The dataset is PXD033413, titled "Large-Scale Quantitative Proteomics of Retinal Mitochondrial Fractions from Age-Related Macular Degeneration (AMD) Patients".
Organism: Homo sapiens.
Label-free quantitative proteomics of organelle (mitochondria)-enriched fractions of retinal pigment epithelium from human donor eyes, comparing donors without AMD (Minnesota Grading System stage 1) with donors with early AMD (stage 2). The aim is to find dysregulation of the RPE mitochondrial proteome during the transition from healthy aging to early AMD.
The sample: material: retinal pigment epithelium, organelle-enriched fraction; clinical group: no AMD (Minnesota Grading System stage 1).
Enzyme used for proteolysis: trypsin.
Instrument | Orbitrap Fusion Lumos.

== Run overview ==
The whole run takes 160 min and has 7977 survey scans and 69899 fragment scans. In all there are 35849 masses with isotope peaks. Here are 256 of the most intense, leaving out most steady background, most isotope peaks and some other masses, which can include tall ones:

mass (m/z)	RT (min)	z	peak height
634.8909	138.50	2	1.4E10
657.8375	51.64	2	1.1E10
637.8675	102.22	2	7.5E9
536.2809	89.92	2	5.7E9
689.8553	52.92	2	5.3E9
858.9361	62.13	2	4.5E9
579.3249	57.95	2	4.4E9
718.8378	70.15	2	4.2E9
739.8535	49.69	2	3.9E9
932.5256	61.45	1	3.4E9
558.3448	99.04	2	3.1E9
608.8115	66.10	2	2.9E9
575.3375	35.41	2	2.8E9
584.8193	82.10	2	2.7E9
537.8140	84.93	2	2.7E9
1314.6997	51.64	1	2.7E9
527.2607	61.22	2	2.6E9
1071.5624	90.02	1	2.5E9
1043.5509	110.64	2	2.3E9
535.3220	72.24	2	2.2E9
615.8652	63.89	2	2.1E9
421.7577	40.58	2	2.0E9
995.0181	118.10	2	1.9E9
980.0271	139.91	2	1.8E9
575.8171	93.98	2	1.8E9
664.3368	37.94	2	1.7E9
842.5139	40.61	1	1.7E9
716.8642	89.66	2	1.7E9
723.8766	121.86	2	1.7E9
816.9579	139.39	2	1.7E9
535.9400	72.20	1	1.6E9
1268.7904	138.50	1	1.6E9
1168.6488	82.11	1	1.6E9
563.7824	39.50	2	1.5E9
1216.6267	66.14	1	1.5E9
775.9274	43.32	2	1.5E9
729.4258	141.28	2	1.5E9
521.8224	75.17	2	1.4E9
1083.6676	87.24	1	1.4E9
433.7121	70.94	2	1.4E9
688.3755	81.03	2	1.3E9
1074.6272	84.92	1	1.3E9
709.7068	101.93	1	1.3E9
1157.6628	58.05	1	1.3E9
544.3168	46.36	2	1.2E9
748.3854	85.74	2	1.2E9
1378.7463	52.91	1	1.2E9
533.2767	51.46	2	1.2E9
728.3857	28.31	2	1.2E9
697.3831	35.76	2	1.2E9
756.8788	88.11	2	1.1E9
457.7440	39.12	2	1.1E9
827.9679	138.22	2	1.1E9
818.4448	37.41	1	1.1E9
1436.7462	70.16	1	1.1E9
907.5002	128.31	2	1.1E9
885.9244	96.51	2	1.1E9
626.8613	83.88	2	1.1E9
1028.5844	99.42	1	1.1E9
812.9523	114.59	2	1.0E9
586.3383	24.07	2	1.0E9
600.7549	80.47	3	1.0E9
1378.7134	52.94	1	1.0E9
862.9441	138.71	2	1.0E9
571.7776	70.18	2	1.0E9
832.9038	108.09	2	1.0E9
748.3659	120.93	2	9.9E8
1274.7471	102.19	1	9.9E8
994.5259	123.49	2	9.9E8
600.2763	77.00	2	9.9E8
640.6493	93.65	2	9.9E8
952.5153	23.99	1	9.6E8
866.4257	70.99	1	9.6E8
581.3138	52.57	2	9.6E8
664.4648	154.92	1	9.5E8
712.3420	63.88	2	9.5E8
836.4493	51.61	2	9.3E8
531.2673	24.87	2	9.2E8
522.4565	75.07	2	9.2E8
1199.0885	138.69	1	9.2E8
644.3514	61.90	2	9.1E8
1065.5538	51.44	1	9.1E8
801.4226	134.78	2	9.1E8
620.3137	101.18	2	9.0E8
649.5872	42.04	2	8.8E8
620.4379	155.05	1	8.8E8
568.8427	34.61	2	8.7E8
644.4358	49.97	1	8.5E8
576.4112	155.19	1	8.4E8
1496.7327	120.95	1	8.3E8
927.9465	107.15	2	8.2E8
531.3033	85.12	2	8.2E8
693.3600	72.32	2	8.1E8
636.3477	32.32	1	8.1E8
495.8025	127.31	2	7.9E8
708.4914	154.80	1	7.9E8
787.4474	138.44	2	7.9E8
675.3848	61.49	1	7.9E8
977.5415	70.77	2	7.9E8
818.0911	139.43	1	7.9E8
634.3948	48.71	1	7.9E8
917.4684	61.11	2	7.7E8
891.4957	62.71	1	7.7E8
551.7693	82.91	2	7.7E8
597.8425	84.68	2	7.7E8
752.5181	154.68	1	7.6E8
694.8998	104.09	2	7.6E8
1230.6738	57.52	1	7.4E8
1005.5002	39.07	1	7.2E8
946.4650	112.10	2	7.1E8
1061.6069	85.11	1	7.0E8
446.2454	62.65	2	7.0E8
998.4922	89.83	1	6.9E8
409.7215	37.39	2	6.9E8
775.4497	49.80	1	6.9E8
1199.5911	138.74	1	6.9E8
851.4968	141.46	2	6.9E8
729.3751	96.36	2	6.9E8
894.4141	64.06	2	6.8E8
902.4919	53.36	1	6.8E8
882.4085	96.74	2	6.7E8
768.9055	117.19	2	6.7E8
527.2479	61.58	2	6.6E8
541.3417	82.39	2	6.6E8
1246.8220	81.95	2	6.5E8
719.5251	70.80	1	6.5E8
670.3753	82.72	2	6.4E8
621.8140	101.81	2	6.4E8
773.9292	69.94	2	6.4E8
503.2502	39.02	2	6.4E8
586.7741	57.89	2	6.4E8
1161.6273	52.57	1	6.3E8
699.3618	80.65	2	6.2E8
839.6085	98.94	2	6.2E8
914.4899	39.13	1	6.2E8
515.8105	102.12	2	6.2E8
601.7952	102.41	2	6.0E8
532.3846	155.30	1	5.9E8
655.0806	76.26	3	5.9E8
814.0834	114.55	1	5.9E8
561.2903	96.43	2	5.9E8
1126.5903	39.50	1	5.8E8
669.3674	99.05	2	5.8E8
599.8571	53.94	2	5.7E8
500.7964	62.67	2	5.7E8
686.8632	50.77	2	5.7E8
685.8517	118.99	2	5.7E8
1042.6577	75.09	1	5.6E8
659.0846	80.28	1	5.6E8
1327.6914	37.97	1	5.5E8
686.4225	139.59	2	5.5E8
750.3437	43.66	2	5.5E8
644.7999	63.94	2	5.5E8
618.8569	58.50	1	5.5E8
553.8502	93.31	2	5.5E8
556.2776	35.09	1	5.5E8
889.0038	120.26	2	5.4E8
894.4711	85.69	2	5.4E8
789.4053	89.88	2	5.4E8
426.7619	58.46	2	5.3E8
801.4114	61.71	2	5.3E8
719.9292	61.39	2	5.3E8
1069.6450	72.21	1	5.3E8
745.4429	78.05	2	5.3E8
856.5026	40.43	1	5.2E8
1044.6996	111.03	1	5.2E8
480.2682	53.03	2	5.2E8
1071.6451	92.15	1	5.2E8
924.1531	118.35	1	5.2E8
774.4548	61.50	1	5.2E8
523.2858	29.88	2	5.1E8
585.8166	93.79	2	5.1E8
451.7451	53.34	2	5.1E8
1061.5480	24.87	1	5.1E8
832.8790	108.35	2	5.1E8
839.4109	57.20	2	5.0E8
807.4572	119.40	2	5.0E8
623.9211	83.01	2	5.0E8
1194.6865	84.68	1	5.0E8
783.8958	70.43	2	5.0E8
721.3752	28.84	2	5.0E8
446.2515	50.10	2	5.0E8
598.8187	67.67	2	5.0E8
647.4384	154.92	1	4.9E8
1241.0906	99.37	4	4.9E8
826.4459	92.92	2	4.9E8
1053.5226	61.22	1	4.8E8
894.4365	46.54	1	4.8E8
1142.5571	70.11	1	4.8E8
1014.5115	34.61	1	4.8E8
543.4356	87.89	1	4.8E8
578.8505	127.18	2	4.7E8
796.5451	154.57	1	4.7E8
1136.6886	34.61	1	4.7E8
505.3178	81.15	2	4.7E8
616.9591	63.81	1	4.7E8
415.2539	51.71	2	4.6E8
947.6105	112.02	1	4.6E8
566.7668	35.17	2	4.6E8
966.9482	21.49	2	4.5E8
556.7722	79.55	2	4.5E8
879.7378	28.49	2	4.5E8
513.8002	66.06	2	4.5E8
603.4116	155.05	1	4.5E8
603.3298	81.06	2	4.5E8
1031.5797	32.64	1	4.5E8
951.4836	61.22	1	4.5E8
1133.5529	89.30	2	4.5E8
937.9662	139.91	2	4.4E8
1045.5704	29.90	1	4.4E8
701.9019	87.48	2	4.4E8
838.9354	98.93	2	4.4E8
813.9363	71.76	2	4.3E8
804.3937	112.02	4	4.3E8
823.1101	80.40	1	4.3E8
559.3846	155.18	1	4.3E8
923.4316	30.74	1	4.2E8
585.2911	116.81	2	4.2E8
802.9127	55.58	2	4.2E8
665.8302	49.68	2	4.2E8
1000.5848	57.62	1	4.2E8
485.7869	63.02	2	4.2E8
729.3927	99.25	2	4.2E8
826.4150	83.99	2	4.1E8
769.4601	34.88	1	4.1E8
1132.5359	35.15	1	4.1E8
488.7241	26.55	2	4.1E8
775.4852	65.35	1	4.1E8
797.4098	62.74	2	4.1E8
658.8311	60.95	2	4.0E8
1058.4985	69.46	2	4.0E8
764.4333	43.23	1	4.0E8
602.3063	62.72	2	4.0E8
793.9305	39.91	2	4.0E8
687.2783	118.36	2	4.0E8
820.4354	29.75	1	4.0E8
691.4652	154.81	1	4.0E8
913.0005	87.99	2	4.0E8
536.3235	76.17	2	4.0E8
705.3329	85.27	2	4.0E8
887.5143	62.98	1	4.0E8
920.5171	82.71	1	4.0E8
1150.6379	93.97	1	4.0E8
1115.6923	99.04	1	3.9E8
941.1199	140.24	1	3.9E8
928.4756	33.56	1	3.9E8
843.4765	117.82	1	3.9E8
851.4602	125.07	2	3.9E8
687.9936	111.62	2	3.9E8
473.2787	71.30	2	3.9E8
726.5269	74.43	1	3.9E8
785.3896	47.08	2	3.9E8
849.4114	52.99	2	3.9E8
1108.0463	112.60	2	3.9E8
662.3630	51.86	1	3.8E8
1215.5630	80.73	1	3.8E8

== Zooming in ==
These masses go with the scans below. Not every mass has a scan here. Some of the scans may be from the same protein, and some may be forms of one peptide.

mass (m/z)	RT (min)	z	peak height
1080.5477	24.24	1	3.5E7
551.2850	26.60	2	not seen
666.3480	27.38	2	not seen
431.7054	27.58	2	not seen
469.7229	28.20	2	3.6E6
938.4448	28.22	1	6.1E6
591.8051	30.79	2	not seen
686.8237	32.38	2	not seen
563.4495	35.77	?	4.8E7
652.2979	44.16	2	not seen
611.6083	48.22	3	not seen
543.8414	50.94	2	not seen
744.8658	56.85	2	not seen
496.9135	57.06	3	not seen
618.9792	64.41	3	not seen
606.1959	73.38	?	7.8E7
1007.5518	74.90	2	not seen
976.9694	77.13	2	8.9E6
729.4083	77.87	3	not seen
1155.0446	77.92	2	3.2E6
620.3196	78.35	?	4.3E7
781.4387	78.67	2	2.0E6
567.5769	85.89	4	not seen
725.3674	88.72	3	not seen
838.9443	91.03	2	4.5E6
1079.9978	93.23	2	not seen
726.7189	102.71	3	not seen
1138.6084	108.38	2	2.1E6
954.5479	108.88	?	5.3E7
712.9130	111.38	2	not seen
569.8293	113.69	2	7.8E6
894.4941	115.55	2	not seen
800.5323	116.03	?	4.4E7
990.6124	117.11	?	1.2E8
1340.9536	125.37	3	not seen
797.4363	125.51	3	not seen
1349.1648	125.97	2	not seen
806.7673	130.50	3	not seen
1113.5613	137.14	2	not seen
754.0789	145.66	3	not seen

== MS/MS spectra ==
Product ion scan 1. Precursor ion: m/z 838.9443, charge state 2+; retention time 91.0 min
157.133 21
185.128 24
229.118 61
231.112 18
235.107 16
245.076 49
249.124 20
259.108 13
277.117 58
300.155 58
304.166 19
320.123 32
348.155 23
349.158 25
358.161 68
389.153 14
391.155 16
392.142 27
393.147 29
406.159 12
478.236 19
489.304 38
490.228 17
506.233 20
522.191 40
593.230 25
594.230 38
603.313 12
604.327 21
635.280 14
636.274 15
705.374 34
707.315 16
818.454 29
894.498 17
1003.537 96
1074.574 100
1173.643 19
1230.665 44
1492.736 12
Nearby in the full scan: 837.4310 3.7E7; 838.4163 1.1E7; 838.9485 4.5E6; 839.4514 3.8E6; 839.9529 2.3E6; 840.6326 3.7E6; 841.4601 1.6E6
Peptide call: LADFGVAGQLTDTQIK (99%)
What each peak is: [(157.133, "a2"), (185.128, "b2"), (300.155, "b3"), (304.166, "FGV internal"), (320.123, "DFG internal"), (489.304, "y4"), (603.313, "b6"), (604.327, "y5"), (705.374, "y6"), (818.454, "y7"), (1003.537, "y9"), (1074.574, "y10"), (1173.643, "y11"), (1230.665, "y12")]

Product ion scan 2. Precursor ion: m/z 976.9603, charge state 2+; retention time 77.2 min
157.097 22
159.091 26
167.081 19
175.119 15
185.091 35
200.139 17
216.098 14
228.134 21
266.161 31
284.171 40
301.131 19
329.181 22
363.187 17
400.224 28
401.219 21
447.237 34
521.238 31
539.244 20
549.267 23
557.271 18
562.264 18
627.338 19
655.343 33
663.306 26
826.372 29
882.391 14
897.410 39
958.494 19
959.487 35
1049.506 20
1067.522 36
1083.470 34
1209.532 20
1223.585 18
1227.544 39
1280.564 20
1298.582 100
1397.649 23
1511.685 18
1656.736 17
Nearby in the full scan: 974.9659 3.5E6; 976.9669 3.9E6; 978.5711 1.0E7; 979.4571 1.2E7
Peptide call: PSLGSNVAC(cam)GLAYTDYHK (99%)
What each peak is: [(157.097, "a2"), (167.081, "b2-H2O"), (185.091, "b2"), (266.161, "y2-H2O"), (284.171, "y2"), (301.131, "YH internal"), (447.237, "y3"), (539.244, "b6-NH3"), (562.264, "y4"), (655.343, "b7"), (663.306, "y5"), (826.372, "y6"), (897.410, "y7"), (1049.506, "y9-H2O"), (1067.522, "y9"), (1209.532, "y10-H2O"), (1227.544, "y10"), (1280.564, "y11-H2O"), (1298.582, "y11"), (1397.649, "y12"), (1511.685, "y13")]

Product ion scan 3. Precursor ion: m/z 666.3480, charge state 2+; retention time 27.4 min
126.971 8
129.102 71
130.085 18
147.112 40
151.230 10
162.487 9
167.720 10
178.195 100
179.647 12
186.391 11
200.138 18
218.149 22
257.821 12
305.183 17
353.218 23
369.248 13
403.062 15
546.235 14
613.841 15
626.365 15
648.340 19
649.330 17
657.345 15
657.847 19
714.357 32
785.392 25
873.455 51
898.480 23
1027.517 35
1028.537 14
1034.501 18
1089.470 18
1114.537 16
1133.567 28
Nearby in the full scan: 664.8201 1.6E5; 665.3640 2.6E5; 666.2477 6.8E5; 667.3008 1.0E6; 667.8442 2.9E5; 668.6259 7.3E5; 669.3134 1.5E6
Peptide call: RLGNSADALESAK (99%)
What each peak is: [(129.102, "y1-H2O"), (130.085, "y1-NH3"), (147.112, "y1"), (200.138, "y2-H2O"), (218.149, "y2"), (305.183, "y3"), (657.345, "parent-H2O++"), (657.847, "parent-NH3++"), (714.357, "b7"), (785.392, "b8"), (898.480, "b9"), (1027.517, "b10"), (1114.537, "b11")]

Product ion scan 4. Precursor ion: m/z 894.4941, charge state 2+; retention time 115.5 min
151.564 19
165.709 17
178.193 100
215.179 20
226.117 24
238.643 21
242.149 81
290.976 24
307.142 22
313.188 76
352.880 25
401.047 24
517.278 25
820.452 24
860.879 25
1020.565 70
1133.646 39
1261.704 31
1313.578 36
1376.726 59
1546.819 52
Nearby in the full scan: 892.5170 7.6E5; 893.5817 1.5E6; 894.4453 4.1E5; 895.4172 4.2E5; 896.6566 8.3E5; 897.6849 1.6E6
Peptide call: LQAVDQLSLFRPLC(cam)K (99%)
What each peak is: [(242.149, "b2"), (307.142, "y2"), (313.188, "b3"), (517.278, "y4"), (820.452, "y6"), (1020.565, "y8"), (1133.646, "y9"), (1261.704, "y10"), (1376.726, "y11"), (1546.819, "y13")]

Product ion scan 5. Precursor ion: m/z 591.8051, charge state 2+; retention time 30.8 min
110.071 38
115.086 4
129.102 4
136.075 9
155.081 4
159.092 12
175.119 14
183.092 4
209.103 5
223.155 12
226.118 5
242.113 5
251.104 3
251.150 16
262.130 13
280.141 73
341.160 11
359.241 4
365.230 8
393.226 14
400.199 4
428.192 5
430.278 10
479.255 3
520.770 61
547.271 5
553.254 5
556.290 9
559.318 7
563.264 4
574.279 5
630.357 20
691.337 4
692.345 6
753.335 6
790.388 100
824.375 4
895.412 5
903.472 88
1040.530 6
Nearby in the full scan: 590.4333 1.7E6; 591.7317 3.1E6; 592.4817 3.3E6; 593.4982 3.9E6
Peptide call: AAHLC(cam)AEAALR (99%)
What each peak is: [(110.071, "immonium H"), (115.086, "a2"), (175.119, "y1"), (209.103, "AH internal"), (223.155, "HL-CO internal"), (251.150, "HL internal"), (262.130, "b3-H2O"), (280.141, "b3"), (359.241, "y3"), (365.230, "a4"), (393.226, "b4"), (430.278, "y4"), (520.770, "y9++"), (553.254, "b5"), (556.290, "y10++"), (559.318, "y5"), (630.357, "y6"), (753.335, "b7"), (790.388, "y7"), (824.375, "b8"), (895.412, "b9"), (903.472, "y8"), (1040.530, "y9")]

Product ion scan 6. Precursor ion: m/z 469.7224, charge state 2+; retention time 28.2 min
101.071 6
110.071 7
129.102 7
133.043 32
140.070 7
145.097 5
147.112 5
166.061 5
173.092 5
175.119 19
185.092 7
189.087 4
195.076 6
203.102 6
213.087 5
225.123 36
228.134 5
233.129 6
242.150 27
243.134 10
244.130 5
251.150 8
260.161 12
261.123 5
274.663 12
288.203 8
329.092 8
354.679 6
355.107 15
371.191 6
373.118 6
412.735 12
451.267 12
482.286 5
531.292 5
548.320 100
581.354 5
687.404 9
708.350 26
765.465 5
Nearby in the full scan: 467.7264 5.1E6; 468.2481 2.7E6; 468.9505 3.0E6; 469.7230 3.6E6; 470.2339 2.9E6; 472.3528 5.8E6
Peptide call: ETC(cam)PYIR (99%)
What each peak is: [(133.043, "immonium C(cam)"), (175.119, "y1"), (203.102, "a2"), (213.087, "b2-H2O"), (233.129, "PY-CO internal"), (261.123, "PY internal"), (274.663, "y4++"), (288.203, "y2"), (354.679, "y5++"), (373.118, "b3-H2O"), (451.267, "y3"), (531.292, "y4-NH3"), (548.320, "y4"), (708.350, "y5")]

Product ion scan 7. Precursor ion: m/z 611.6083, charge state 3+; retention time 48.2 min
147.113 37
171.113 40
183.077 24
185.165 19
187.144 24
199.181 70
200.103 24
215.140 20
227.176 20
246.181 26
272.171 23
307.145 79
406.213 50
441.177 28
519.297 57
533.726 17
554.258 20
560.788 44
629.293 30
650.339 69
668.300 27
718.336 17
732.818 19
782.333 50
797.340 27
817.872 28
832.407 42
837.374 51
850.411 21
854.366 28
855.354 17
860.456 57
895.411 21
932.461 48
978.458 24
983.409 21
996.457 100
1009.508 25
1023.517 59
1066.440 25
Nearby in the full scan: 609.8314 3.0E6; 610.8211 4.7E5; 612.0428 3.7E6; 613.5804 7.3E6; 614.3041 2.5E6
Peptide call: SSEHINEGET(fo)AMLVC(cam)K (85%)
What each peak is: [(147.113, "y1"), (307.145, "y2"), (406.213, "y3"), (441.177, "b4"), (519.297, "y4"), (554.258, "b5"), (650.339, "y5"), (668.300, "b6"), (797.340, "b7"), (832.407, "y7-H2O"), (850.411, "y7"), (854.366, "b8"), (983.409, "b9")]

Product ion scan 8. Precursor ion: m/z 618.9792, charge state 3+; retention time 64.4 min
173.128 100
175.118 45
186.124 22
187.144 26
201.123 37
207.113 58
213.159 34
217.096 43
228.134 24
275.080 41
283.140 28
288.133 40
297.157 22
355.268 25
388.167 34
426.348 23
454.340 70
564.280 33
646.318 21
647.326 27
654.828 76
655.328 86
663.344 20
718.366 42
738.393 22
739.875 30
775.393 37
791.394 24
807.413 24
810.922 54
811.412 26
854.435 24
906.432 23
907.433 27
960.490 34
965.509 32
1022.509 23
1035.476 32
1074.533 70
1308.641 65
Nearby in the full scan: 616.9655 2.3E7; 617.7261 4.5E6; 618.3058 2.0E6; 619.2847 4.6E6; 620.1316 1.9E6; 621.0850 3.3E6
Peptide call: FSAAGLPHNEIAAQIC(cam)R (99%)
What each peak is: [(175.118, "y1"), (207.113, "a2"), (217.096, "b2-H2O"), (288.133, "b3-H2O"), (646.318, "y11-NH3++"), (647.326, "y5"), (654.828, "y11++"), (655.328, "y11++ isotope"), (718.366, "y6"), (739.875, "y13++"), (775.393, "y14++"), (810.922, "y15++"), (854.435, "y16++"), (960.490, "y8"), (1074.533, "y9"), (1308.641, "y11")]

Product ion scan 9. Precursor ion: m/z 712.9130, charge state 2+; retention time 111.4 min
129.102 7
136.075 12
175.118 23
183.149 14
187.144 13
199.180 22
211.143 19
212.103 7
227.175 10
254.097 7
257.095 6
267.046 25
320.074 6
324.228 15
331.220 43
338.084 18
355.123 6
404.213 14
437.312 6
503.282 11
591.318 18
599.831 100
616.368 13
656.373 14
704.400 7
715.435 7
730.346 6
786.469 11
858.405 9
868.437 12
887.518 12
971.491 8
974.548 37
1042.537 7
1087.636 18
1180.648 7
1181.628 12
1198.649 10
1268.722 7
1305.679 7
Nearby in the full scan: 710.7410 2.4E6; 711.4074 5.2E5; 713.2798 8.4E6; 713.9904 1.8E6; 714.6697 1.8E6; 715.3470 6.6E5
Peptide call: LLPLLQAETDRR (99%)
What each peak is: [(175.118, "y1"), (183.149, "LP-CO internal"), (199.180, "a2"), (211.143, "LP internal"), (227.175, "b2"), (324.228, "b3"), (331.220, "y2"), (437.312, "b4"), (591.318, "y10-NH3++"), (599.831, "y10++"), (656.373, "y11++"), (704.400, "parent-NH3++"), (730.346, "y6-NH3"), (858.405, "y7-NH3"), (971.491, "y8-NH3"), (1180.648, "y10-H2O"), (1181.628, "y10-NH3"), (1198.649, "y10")]

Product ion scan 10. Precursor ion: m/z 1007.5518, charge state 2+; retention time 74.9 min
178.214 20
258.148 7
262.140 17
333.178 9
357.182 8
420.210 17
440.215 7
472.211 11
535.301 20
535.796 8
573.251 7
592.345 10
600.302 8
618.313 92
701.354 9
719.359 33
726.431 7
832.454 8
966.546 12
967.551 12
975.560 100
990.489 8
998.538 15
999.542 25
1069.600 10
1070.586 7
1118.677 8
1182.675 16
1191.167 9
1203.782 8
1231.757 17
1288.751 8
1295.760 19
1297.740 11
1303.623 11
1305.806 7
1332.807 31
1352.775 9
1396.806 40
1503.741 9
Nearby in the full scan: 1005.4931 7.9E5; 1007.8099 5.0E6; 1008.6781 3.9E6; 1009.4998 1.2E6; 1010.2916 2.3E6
Peptide call: RPLM(ox)VLGSQALLTPTSADK (99%)
What each peak is: [(258.148, "LGS internal"), (262.140, "y2"), (333.178, "y3"), (357.182, "PTSA internal"), (420.210, "y4"), (535.301, "b10++"), (600.302, "y6-H2O"), (618.313, "y6"), (701.354, "y7-H2O"), (719.359, "y7"), (726.431, "b6"), (832.454, "y8"), (975.560, "parent-CH4SO++"), (998.538, "b9"), (999.542, "y10-NH3"), (1069.600, "b10"), (1118.677, "b11-CH4SO"), (1182.675, "b11"), (1231.757, "b12-CH4SO"), (1295.760, "b12"), (1332.807, "b13-CH4SO"), (1396.806, "b13")]

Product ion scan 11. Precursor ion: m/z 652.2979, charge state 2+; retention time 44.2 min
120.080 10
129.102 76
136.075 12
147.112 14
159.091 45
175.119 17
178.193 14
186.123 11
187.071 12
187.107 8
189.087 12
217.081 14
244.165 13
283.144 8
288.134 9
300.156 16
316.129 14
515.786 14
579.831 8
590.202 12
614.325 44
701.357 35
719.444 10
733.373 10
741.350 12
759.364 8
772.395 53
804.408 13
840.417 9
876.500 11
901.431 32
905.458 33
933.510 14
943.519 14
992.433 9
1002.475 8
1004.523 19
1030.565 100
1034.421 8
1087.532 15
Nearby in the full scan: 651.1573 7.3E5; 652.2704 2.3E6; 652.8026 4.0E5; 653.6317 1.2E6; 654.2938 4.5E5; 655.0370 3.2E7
Peptide call: SEWEASPGGLDR (99%)
What each peak is: [(159.091, "immonium W"), (175.119, "y1"), (189.087, "a2"), (217.081, "b2"), (614.325, "y6"), (701.357, "y7"), (772.395, "y8"), (901.431, "y9")]
Likely also present: EGIVTATEQEVK [z=2] - y1 147.112, b2 187.071, b3 300.156, y6 733.373, y7 804.408, y8 905.458, y9 1004.523

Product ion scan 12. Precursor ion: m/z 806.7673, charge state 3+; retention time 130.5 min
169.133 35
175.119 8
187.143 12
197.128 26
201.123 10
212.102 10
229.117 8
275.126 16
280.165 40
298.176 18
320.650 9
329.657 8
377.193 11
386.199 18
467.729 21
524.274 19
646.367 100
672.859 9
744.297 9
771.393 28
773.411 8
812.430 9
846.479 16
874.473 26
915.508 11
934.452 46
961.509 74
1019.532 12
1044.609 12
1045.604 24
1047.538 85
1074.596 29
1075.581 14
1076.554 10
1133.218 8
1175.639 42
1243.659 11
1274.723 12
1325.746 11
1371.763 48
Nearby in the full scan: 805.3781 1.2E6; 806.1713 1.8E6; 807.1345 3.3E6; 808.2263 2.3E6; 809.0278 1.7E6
Peptide call: HHGPQTLYLPVTLS(fo)SIPVFQR (50%); else HHGPQTLYLPVTLSS(fo)IPVFQR (40%)
The site of the modification is ambiguous.
What each peak is for the leading candidate: [(169.133, "PV-CO internal"), (175.119, "y1"), (197.128, "PV internal"), (201.123, "VT internal"), (229.117, "LS(fo) internal"), (275.126, "b2"), (280.165, "PVT-H2O internal"), (298.176, "PVT internal"), (320.650, "b6-H2O++"), (329.657, "b6++"), (377.193, "b7-H2O++"), (386.199, "b7++"), (467.729, "b8++"), (524.274, "b9++"), (646.367, "y5"), (672.859, "b12++"), (771.393, "b7"), (846.479, "y7"), (934.452, "b8"), (961.509, "y8"), (1047.538, "b9"), (1074.596, "y9"), (1175.639, "y10"), (1243.659, "b11"), (1274.723, "y11"), (1371.763, "y12")]

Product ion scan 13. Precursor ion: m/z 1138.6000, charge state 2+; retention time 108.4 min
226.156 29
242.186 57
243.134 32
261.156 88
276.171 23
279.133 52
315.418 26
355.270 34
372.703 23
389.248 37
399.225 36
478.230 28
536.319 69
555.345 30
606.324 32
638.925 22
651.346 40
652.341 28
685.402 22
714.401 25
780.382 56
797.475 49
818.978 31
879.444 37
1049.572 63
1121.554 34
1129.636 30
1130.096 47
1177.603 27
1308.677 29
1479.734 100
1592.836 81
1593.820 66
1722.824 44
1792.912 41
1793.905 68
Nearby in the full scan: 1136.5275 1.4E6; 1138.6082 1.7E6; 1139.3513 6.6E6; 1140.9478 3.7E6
Peptide call: LKLEAELGNMQGLVEDFKNK (99%)
What each peak is: [(242.186, "b2"), (243.134, "LE internal"), (261.156, "y2"), (276.171, "FK internal"), (355.270, "b3"), (389.248, "y3"), (399.225, "GLVE internal"), (536.319, "y4"), (555.345, "b5"), (651.346, "y5"), (780.382, "y6"), (797.475, "b7"), (879.444, "y7"), (1049.572, "y9"), (1130.096, "parent-NH3++"), (1177.603, "y10"), (1308.677, "y11"), (1479.734, "y13"), (1592.836, "y14"), (1792.912, "y16"), (1793.905, "y16 isotope")]

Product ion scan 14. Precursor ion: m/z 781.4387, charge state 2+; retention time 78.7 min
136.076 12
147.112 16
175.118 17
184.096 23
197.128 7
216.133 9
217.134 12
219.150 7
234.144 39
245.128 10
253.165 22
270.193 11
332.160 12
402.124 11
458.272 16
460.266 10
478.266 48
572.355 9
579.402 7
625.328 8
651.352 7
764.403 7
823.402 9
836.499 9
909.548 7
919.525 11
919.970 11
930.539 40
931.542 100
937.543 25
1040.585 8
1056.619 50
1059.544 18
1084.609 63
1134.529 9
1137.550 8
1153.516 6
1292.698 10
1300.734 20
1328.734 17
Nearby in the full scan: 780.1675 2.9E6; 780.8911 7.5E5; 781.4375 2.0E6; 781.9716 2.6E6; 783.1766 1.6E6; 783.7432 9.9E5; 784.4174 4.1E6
Peptide call: IRPVIEQTFPFSK (99%)
What each peak is: [(147.112, "y1"), (197.128, "PV internal"), (216.133, "y2-H2O"), (217.134, "FP-CO internal"), (234.144, "y2"), (245.128, "FP internal"), (253.165, "b2-NH3"), (270.193, "b2"), (332.160, "PFS internal"), (460.266, "b8-H2O++"), (478.266, "y4"), (579.402, "b5"), (625.328, "y5"), (836.499, "b7"), (909.548, "a8"), (919.525, "b8-H2O"), (937.543, "b8"), (1056.619, "a9"), (1084.609, "b9"), (1292.698, "y11"), (1300.734, "a11"), (1328.734, "b11")]

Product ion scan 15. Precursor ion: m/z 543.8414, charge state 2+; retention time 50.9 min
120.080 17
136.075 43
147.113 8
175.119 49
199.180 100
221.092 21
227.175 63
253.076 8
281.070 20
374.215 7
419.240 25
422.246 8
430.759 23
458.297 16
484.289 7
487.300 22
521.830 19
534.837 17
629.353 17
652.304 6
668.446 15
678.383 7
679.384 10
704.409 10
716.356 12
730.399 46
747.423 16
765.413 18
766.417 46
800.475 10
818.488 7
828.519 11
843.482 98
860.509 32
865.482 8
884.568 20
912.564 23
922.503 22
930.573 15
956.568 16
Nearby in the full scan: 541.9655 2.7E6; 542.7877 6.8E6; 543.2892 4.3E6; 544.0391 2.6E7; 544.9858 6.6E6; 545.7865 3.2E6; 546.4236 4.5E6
Peptide call: IILTARPFR (99%)
What each peak is: [(120.080, "immonium F"), (175.119, "y1"), (199.180, "a2"), (227.175, "b2"), (374.215, "y6++"), (419.240, "y3"), (422.246, "y7-NH3++"), (430.759, "y7++"), (487.300, "y8++"), (534.837, "parent-H2O++"), (629.353, "y5-NH3"), (668.446, "b6"), (730.399, "y6-NH3"), (747.423, "y6"), (843.482, "y7-NH3"), (860.509, "y7"), (884.568, "a8"), (912.564, "b8"), (956.568, "y8-NH3")]

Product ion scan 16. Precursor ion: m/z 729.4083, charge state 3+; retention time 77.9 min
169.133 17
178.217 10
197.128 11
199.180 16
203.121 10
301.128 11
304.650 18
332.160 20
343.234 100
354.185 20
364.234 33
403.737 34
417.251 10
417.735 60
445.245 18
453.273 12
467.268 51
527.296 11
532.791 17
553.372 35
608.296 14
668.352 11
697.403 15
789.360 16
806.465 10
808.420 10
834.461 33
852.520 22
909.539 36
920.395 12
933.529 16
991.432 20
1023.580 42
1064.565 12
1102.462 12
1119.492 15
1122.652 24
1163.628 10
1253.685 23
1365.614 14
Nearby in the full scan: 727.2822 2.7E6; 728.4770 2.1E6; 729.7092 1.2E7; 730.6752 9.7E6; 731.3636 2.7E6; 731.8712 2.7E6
Peptide call: LLHYLGHVMVNGPTTPIPVK (99%)
What each peak is: [(169.133, "PV-CO internal"), (197.128, "PV internal"), (199.180, "a2"), (301.128, "HY internal"), (343.234, "y3"), (364.234, "b3"), (417.735, "b7++"), (467.268, "b8++"), (527.296, "b4"), (532.791, "b9++"), (553.372, "y5"), (697.403, "b6"), (806.465, "a7"), (808.420, "b15-H2O++"), (834.461, "b7"), (852.520, "y8"), (909.539, "y9"), (933.529, "b8"), (1023.580, "y10"), (1064.565, "b9"), (1122.652, "y11"), (1163.628, "b10"), (1253.685, "y12")]

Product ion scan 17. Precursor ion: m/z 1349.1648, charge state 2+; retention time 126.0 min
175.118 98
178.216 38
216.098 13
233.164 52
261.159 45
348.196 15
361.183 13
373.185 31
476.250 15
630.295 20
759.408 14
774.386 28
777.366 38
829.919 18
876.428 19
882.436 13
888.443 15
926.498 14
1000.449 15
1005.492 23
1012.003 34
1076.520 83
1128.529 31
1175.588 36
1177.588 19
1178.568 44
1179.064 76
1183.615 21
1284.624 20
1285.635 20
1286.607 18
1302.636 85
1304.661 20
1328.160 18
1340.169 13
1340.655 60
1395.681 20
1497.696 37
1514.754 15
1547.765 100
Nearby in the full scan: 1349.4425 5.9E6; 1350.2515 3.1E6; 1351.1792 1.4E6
Peptide call: LVEGLQGQTWAPDWVEELREADR (90%)
What each peak is: [(175.118, "y1"), (361.183, "y3"), (759.408, "y6"), (888.443, "y7"), (926.498, "b9"), (1178.568, "y20++"), (1179.064, "y20++ isotope"), (1183.615, "b11"), (1284.624, "y10-H2O"), (1285.635, "y10-NH3"), (1302.636, "y10"), (1340.169, "parent-H2O++"), (1340.655, "parent-NH3++"), (1395.681, "b13"), (1497.696, "y12-NH3"), (1514.754, "y12")]

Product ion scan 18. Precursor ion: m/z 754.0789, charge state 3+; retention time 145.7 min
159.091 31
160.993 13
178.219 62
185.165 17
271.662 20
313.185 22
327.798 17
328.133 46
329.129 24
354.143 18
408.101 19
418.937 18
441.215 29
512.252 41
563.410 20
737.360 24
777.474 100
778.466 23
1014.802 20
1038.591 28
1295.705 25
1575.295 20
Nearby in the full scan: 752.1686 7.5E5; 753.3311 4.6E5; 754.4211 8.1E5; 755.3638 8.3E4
Peptide call: C(pyrocam)IALAQLLVEQNFPAIAIHR (40%)
What each peak is: [(313.185, "LAQ internal"), (328.133, "b3"), (441.215, "b4"), (512.252, "b5"), (777.474, "y7"), (1038.591, "y9"), (1295.705, "y11")]

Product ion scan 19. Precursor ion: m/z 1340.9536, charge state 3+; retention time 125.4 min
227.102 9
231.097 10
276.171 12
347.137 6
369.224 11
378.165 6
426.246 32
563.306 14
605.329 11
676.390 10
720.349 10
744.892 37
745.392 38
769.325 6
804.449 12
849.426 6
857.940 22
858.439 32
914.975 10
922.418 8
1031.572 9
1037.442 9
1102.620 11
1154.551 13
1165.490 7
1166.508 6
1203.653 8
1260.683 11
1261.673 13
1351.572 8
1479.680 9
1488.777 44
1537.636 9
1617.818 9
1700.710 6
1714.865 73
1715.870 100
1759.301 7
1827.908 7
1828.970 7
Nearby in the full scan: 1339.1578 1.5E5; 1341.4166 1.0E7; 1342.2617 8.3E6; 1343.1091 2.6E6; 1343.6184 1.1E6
Peptide call: TEFKVDSDDQWGEYSC(cam)VFLPEPMGTANIQLHGPPR (99%)
What each peak is: [(227.102, "PE internal"), (231.097, "b2"), (276.171, "FK internal"), (347.137, "SC(cam)V internal"), (369.224, "y3"), (378.165, "b3"), (426.246, "y4"), (563.306, "y5"), (605.329, "b5"), (676.390, "y6"), (720.349, "b6"), (744.892, "y14++"), (745.392, "y14++ isotope"), (769.325, "b13++"), (804.449, "y7"), (849.426, "y16-NH3++"), (857.940, "y16++"), (858.439, "y16++ isotope"), (922.418, "b8"), (1031.572, "y9"), (1037.442, "b9"), (1102.620, "y10"), (1165.490, "b10"), (1203.653, "y11"), (1260.683, "y12"), (1351.572, "b11"), (1488.777, "y14"), (1537.636, "b13"), (1617.818, "y15"), (1700.710, "b14"), (1714.865, "y16"), (1715.870, "y16 isotope")]

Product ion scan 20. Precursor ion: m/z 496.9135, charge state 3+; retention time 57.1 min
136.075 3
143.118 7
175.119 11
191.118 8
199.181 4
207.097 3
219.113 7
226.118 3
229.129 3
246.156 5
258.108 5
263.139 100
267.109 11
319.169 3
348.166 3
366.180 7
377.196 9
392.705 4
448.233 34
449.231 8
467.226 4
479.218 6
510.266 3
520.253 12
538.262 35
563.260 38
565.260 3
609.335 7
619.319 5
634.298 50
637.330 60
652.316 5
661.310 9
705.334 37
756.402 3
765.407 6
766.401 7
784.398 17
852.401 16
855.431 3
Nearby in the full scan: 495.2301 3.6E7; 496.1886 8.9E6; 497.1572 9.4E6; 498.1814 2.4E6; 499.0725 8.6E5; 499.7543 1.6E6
Peptide call: HEVTAVFAADAMAR (99%)
What each peak is: [(175.119, "y1"), (191.118, "FA-CO internal"), (219.113, "FA internal"), (229.129, "y2-NH3"), (246.156, "y2"), (258.108, "AAD internal"), (267.109, "b2"), (319.169, "b6++"), (348.166, "b3-H2O"), (366.180, "b3"), (377.196, "y3"), (392.705, "b7++"), (448.233, "y4"), (467.226, "b4"), (510.266, "a5"), (520.253, "b5-H2O"), (538.262, "b5"), (563.260, "y5"), (609.335, "a6"), (619.319, "b6-H2O"), (634.298, "y6"), (637.330, "b6"), (705.334, "y7"), (756.402, "a7"), (784.398, "b7"), (852.401, "y8"), (855.431, "b8")]

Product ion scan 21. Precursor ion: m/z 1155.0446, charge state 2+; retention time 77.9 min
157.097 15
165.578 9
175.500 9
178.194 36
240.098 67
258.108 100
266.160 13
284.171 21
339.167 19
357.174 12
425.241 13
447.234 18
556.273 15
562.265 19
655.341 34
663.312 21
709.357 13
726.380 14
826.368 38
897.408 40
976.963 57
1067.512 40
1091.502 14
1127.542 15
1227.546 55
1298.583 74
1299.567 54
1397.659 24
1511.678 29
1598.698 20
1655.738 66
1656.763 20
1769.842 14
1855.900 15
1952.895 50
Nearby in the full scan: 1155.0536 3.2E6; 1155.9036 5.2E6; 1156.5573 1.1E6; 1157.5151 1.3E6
Relative to scan 2, the neutral mass is about 356.17 Da heavier. Recurring here: that scan's y5, y6, y7, y9, y10, y11, y12 and y13.
Peptide call: EQVPSLGSNVAC(cam)GLAYTDYHK (99%)
What each peak is: [(240.098, "b2-H2O"), (258.108, "b2"), (266.160, "y2-H2O"), (284.171, "y2"), (339.167, "b3-H2O"), (357.174, "b3"), (447.234, "y3"), (556.273, "PSLGSN internal"), (562.265, "y4"), (663.312, "y5"), (826.368, "y6"), (897.408, "y7"), (976.963, "y18++"), (1067.512, "y9"), (1227.546, "y10"), (1298.583, "y11"), (1397.659, "y12"), (1511.678, "y13"), (1598.698, "y14"), (1655.738, "y15"), (1855.900, "y17"), (1952.895, "y18")]

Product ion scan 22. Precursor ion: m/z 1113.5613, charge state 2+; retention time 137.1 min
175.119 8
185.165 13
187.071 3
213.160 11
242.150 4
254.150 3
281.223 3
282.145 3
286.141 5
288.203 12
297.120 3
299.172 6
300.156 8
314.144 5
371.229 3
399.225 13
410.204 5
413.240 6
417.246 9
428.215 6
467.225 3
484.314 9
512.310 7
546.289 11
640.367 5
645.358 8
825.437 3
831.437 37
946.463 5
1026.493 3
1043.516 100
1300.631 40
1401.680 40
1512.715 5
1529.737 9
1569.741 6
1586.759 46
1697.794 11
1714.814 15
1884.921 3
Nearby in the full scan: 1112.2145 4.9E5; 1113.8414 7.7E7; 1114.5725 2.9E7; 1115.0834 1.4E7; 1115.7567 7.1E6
Against scan 17, this peptide measures about 471.21 Da lighter. Recurring here: scan 17's y1. Shifted by that mass: that scan's y6 to 288.203 (y2 here), y7 to 417.246 (y3 here), y10 to 831.437 (y6 here).
Peptide call: LVEGLQGQTWAPDWVEELR (99%)
What each peak is: [(175.119, "y1"), (185.165, "a2"), (187.071, "EG internal"), (213.160, "b2"), (242.150, "LQ internal"), (282.145, "EGL-H2O internal"), (286.141, "VEG internal"), (288.203, "y2"), (299.172, "GLQ internal"), (300.156, "EGL internal"), (314.144, "QGQ internal"), (371.229, "a4"), (399.225, "b4"), (417.246, "y3"), (428.215, "EGLQ internal"), (484.314, "a5"), (512.310, "b5"), (546.289, "y4"), (640.367, "b6"), (645.358, "y5"), (831.437, "y6"), (946.463, "y7"), (1026.493, "y8-NH3"), (1043.516, "y8"), (1300.631, "y10"), (1401.680, "y11"), (1512.715, "y12-NH3"), (1529.737, "y12"), (1569.741, "y13-NH3"), (1586.759, "y13"), (1697.794, "y14-NH3"), (1714.814, "y14"), (1884.921, "y16")]

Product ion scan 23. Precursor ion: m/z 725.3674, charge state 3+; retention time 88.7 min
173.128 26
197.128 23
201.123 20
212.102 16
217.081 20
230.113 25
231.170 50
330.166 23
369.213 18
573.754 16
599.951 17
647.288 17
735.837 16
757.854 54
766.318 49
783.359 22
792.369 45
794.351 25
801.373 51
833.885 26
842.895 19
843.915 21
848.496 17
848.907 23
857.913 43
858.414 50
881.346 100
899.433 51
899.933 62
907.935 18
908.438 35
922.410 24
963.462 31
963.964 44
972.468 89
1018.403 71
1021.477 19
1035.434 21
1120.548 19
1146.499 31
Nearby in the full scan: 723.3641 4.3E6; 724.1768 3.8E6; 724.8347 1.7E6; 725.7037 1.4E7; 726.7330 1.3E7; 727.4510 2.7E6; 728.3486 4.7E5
Peptide call: TMDRFDDHKGPTISLTQIV (99%)
What each peak is: [(173.128, "IS-CO internal"), (201.123, "IS internal"), (212.102, "TQ-H2O internal"), (230.113, "TQ internal"), (231.170, "y2"), (369.213, "GPTI internal"), (573.754, "b9++"), (757.854, "b13++"), (766.318, "b6"), (792.369, "b14-H2O++"), (801.373, "b14++"), (848.907, "b15-H2O++"), (857.913, "b15++"), (858.414, "b15++ isotope"), (881.346, "b7"), (899.433, "b16-H2O++"), (899.933, "b16-NH3++"), (908.438, "b16++"), (963.462, "b17-H2O++"), (963.964, "b17-H2O++ isotope"), (972.468, "b17++"), (1018.403, "b8"), (1146.499, "b9")]

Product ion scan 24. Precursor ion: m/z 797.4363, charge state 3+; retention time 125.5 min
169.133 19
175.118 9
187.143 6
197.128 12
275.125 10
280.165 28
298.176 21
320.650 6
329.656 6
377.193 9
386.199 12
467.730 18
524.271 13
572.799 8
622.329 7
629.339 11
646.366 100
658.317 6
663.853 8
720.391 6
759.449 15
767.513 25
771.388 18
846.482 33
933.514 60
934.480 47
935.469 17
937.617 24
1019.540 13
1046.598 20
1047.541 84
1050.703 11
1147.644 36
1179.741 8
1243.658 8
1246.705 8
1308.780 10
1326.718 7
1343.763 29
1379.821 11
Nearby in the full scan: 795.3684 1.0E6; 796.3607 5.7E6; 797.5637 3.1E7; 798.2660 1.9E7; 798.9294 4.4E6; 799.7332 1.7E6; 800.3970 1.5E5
Peptide call: HHGPQTLYLPVTLSSIPVFQR (99%)
What each peak is: [(169.133, "PV-CO internal"), (175.118, "y1"), (197.128, "PV internal"), (275.125, "b2"), (280.165, "PVT-H2O internal"), (298.176, "PVT internal"), (320.650, "b6-H2O++"), (329.656, "b6++"), (377.193, "b7-H2O++"), (386.199, "b7++"), (467.730, "b8++"), (524.271, "b9++"), (572.799, "b10++"), (622.329, "b11++"), (629.339, "y5-NH3"), (646.366, "y5"), (663.853, "b12-H2O++"), (720.391, "b13-H2O++"), (759.449, "y6"), (771.388, "b7"), (846.482, "y7"), (933.514, "y8"), (1019.540, "a9"), (1046.598, "y9"), (1047.541, "b9"), (1147.644, "y10"), (1243.658, "b11"), (1246.705, "y11"), (1343.763, "y12")]
Likely also present: SKAEELGLPILGVLR [z=2] - y7 767.513, y9 937.617, y10 1050.703, y11 1179.741, y12 1308.780, y13 1379.821

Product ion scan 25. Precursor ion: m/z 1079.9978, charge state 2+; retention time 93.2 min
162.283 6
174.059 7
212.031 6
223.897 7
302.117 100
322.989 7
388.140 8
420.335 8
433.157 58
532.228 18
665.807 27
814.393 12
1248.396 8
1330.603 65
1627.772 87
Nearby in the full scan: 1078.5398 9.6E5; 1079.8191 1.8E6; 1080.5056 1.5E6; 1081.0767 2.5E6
Peptide call: (ac)-MQMVPSLPPASEC(cam)AGEEKR (90%)
What each peak is: [(174.059, "b1"), (302.117, "b2"), (433.157, "b3"), (532.228, "b4"), (665.807, "y12++"), (814.393, "y15++"), (1330.603, "y12"), (1627.772, "y15")]

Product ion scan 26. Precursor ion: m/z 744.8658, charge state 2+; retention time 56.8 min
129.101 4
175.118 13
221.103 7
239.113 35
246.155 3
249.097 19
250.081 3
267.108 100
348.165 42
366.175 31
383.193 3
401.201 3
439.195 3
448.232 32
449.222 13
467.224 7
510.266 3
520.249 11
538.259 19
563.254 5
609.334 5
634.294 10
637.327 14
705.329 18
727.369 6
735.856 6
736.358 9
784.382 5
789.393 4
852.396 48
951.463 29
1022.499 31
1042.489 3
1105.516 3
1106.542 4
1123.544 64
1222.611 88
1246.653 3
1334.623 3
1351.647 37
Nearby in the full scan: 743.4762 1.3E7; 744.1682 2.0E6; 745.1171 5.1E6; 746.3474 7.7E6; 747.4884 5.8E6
The same neutral mass as scan 20, at another charge and at about the same time. Recurring here: scan 20's b7, y1, y2, y4, y5, y6, y7 and y8.
Peptide call: HEVTAVFAADAMAR (99%)
What each peak is: [(175.118, "y1"), (239.113, "a2"), (246.155, "y2"), (249.097, "b2-H2O"), (267.108, "b2"), (348.165, "b3-H2O"), (366.175, "b3"), (401.201, "EVTA internal"), (448.232, "y4"), (467.224, "b4"), (510.266, "a5"), (520.249, "b5-H2O"), (538.259, "b5"), (563.254, "y5"), (609.334, "a6"), (634.294, "y6"), (637.327, "b6"), (705.329, "y7"), (735.856, "parent-H2O++"), (736.358, "parent-NH3++"), (784.382, "b7"), (852.396, "y8"), (951.463, "y9"), (1022.499, "y10"), (1123.544, "y11"), (1222.611, "y12"), (1334.623, "y13-NH3"), (1351.647, "y13")]

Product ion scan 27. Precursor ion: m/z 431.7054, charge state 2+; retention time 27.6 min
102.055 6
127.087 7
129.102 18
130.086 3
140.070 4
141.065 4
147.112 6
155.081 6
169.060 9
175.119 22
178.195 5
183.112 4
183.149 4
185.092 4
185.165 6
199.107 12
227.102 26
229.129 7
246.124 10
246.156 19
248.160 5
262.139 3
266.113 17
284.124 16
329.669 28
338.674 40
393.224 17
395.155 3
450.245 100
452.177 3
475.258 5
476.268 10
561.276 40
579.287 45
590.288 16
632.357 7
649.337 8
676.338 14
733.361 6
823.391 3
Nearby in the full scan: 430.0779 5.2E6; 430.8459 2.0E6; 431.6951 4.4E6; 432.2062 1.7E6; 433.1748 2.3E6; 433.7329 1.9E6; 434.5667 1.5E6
Peptide call: EGPEGFAR (99%)
What each peak is: [(102.055, "a1"), (127.087, "GP-CO internal"), (155.081, "GP internal"), (169.060, "b2-H2O"), (175.119, "y1"), (199.107, "PE-CO internal"), (227.102, "PE internal"), (229.129, "y2-NH3"), (246.156, "y2"), (266.113, "b3-H2O"), (284.124, "b3"), (329.669, "y6-H2O++"), (338.674, "y6++"), (393.224, "y3"), (395.155, "b4-H2O"), (450.245, "y4"), (452.177, "b5-H2O"), (561.276, "y5-H2O"), (579.287, "y5"), (676.338, "y6"), (733.361, "y7")]

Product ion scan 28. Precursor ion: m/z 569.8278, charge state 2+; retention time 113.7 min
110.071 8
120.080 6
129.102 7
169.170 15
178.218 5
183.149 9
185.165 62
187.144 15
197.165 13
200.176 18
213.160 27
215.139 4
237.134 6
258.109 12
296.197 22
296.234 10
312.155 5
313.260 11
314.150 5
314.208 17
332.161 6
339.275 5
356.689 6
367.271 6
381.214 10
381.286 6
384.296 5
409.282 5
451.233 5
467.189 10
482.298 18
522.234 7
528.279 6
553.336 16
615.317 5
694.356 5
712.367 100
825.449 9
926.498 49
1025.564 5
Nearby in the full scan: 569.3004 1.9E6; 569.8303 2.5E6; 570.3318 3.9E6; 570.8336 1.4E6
Peptide call: LVTIPSFFSK (99%)
What each peak is: [(120.080, "immonium F"), (129.102, "y1-H2O"), (185.165, "a2"), (187.144, "TI-CO internal"), (213.160, "b2"), (215.139, "TI internal"), (296.197, "b3-H2O"), (314.150, "PSF-H2O internal"), (314.208, "b3"), (332.161, "PSF internal"), (356.689, "y6++"), (381.214, "y3"), (409.282, "b4-H2O"), (528.279, "y4"), (615.317, "y5"), (694.356, "y6-H2O"), (712.367, "y6"), (825.449, "y7"), (926.498, "y8"), (1025.564, "y9")]

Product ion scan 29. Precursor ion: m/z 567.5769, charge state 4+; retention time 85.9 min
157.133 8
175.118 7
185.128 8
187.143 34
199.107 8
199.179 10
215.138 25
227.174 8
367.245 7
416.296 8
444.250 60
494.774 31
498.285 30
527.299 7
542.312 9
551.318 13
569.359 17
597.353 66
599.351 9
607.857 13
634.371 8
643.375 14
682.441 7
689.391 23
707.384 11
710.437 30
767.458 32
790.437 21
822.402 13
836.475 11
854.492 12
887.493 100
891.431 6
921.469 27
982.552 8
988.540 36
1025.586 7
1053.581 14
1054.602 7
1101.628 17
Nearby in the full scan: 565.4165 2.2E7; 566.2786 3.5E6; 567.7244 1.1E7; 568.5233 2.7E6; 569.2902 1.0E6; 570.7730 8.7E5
Peptide call: RPLMVLGSQALLTPTSADKLR (99%)
What each peak is: [(157.133, "AL-CO internal"), (175.118, "y1"), (185.128, "AL internal"), (187.143, "LT-CO internal"), (199.107, "TP internal"), (199.179, "LL-CO internal"), (215.138, "LT internal"), (227.174, "LL internal"), (367.245, "b3"), (416.296, "y3"), (444.250, "y8++"), (494.774, "y9++"), (498.285, "b4"), (527.299, "b10++"), (542.312, "y10-H2O++"), (551.318, "y10++"), (569.359, "a5"), (597.353, "b5"), (599.351, "y11-NH3++"), (607.857, "y11++"), (634.371, "y12-H2O++"), (643.375, "y12++"), (682.441, "a6"), (689.391, "y6"), (710.437, "b6"), (767.458, "b7"), (790.437, "y7"), (836.475, "b8-H2O"), (854.492, "b8"), (887.493, "y8"), (982.552, "b9"), (988.540, "y9"), (1025.586, "a10"), (1053.581, "b10"), (1101.628, "y10")]

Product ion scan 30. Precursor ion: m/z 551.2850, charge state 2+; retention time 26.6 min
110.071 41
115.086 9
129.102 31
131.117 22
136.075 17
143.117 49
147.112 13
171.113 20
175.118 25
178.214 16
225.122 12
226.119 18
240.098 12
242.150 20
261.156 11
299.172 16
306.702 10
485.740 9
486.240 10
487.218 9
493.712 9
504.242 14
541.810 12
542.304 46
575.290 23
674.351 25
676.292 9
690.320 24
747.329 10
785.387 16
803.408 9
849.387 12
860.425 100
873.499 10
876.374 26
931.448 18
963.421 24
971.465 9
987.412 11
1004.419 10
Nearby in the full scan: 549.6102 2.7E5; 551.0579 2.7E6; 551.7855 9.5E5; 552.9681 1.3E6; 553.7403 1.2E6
Peptide call: LQGLDGQNTR (99%)
What each peak is: [(175.118, "y1"), (225.122, "b2-NH3"), (242.150, "b2"), (299.172, "b3"), (485.740, "y9-H2O++"), (486.240, "y9-H2O++ isotope"), (575.290, "y5"), (690.320, "y6"), (785.387, "y7-H2O"), (803.408, "y7"), (860.425, "y8"), (971.465, "y9-NH3")]

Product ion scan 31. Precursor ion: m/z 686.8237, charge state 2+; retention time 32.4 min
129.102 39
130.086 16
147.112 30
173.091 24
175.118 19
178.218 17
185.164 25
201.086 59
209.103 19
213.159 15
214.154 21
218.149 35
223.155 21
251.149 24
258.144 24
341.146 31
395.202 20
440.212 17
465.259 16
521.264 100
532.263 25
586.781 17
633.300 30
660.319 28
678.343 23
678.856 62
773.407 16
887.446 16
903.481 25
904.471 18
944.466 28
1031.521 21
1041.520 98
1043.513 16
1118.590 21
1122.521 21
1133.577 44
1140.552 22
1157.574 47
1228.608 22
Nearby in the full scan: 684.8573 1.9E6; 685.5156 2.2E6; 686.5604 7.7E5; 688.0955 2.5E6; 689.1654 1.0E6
Peptide call: AEMPGNLQHYGR (99%)
What each peak is: [(173.091, "a2"), (175.118, "y1"), (201.086, "b2"), (395.202, "y3"), (521.264, "y9++"), (532.263, "y4"), (586.781, "y10++"), (660.319, "y5"), (773.407, "y6"), (887.446, "y7"), (944.466, "y8"), (1041.520, "y9")]

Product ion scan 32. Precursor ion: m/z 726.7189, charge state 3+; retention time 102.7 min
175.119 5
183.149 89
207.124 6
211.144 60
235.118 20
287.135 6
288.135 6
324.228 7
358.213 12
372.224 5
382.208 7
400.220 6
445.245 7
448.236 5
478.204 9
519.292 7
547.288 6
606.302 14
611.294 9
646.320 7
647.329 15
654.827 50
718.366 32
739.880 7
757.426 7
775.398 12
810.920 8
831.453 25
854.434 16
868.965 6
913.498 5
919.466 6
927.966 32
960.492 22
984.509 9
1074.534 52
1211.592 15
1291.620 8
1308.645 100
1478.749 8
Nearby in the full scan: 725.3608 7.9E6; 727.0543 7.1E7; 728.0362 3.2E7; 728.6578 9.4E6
Against scan 8, this peptide measures about 323.22 Da heavier. Recurring here: scan 8's y8, y9, y11, y11++, y13++, y14++, y15++ and y16++.
Peptide call: IPIFSAAGLPHNEIAAQIC(cam)R (99%)
What each peak is: [(175.119, "y1"), (183.149, "a2"), (207.124, "PH-CO internal"), (211.144, "b2"), (235.118, "PH internal"), (287.135, "SAAG internal"), (324.228, "b3"), (358.213, "PIF internal"), (445.245, "PIFS internal"), (448.236, "y3"), (478.204, "PHNE internal"), (606.302, "y10++"), (646.320, "y11-NH3++"), (647.329, "y5"), (654.827, "y11++"), (718.366, "y6"), (739.880, "y13++"), (757.426, "b8"), (775.398, "y14++"), (810.920, "y15++"), (831.453, "y7"), (854.434, "y16++"), (913.498, "b18-H2O++"), (927.966, "y17++"), (960.492, "y8"), (984.509, "y18++"), (1074.534, "y9"), (1211.592, "y10"), (1291.620, "y11-NH3"), (1308.645, "y11"), (1478.749, "y13")]

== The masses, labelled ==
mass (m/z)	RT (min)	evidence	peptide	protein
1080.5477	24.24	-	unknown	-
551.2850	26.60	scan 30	LQGLDGQNTR	CCDC61
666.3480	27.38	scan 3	RLGNSADALESAK	PEX11B
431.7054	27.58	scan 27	EGPEGFAR	PC
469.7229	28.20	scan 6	ETC(cam)PYIR	CD46
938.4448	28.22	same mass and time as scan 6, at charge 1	ETC(cam)PYIR	CD46
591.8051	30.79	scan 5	AAHLC(cam)AEAALR	PA2G4
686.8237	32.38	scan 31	AEMPGNLQHYGR	CCZ1
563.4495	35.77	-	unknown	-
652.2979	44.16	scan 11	SEWEASPGGLDR	SLC38A7
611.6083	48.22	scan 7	SSEHINEGET(fo)AMLVC(cam)K	BSG
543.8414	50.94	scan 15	IILTARPFR	GANAB
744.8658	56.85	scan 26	HEVTAVFAADAMAR	ILVBL
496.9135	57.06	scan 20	HEVTAVFAADAMAR	ILVBL
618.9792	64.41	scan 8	FSAAGLPHNEIAAQIC(cam)R	ATP6V1B2 (or a close relative)
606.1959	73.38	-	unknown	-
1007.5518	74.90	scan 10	RPLM(ox)VLGSQALLTPTSADK	ILVBL
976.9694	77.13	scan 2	PSLGSNVAC(cam)GLAYTDYHK	ILVBL
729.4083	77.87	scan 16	LLHYLGHVMVNGPTTPIPVK	PC
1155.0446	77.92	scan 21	EQVPSLGSNVAC(cam)GLAYTDYHK	ILVBL
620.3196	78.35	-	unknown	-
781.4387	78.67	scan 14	IRPVIEQTFPFSK	RTN4IP1
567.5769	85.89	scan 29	RPLMVLGSQALLTPTSADKLR	ILVBL
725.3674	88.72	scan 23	TMDRFDDHKGPTISLTQIV	ATP6AP1
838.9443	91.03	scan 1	LADFGVAGQLTDTQIK	STK24 (or a close relative)
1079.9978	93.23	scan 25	(ac)-MQMVPSLPPASEC(cam)AGEEKR	ATP11C
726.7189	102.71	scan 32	IPIFSAAGLPHNEIAAQIC(cam)R	ATP6V1B2 (or a close relative)
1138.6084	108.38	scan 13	LKLEAELGNMQGLVEDFKNK	KRT8 (or a close relative)
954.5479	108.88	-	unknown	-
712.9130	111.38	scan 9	LLPLLQAETDRR	NDUFA13
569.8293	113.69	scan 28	LVTIPSFFSK	OPN1SW
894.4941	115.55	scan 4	LQAVDQLSLFRPLC(cam)K	ILVBL
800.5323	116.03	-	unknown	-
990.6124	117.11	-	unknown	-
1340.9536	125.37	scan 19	TEFKVDSDDQWGEYSC(cam)VFLPEPMGTANIQLHGPPR	BSG
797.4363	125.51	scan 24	HHGPQTLYLPVTLSSIPVFQR	GANAB
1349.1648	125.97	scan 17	LVEGLQGQTWAPDWVEELREADR	ILVBL
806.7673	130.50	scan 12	HHGPQTLYLPVTLS(fo)SIPVFQR (site uncertain)	GANAB
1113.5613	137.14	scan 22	LVEGLQGQTWAPDWVEELR	ILVBL
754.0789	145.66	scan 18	C(pyrocam)IALAQLLVEQNFPAIAIHR (only a guess)	DDX39B, if the peptide is right

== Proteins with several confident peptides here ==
- Scans 2, 4, 10, 17, 20, 21, 22, 26 and 29: 8 peptides of 2-hydroxyacyl-CoA lyase 2 (ILVBL, A1L0T0). These scans cover residues 97-110, 160-174, 285-305, 405-427 and 557-577 of its 632 residues.
- Scans 7 and 19: 2 peptides of Basigin (BSG, P35613). These scans cover residues 188-222 and 228-243 of its 385 residues.
- Scans 8 and 32: 2 peptides of V-type proton ATPase subunit B, brain isoform (ATP6V1B2, P21281). These scans cover residues 189-208 of its 511 residues. Each could also come from a close relative.
- Scans 12, 15 and 24: 2 peptides of Neutral alpha-glucosidase AB (GANAB, Q14697). These scans cover residues 149-157 and 785-805 of its 944 residues.
- Scans 16 and 27: 2 peptides of Pyruvate carboxylase, mitochondrial (PC, P11498). These scans cover residues 500-519 and 548-555 of its 1178 residues.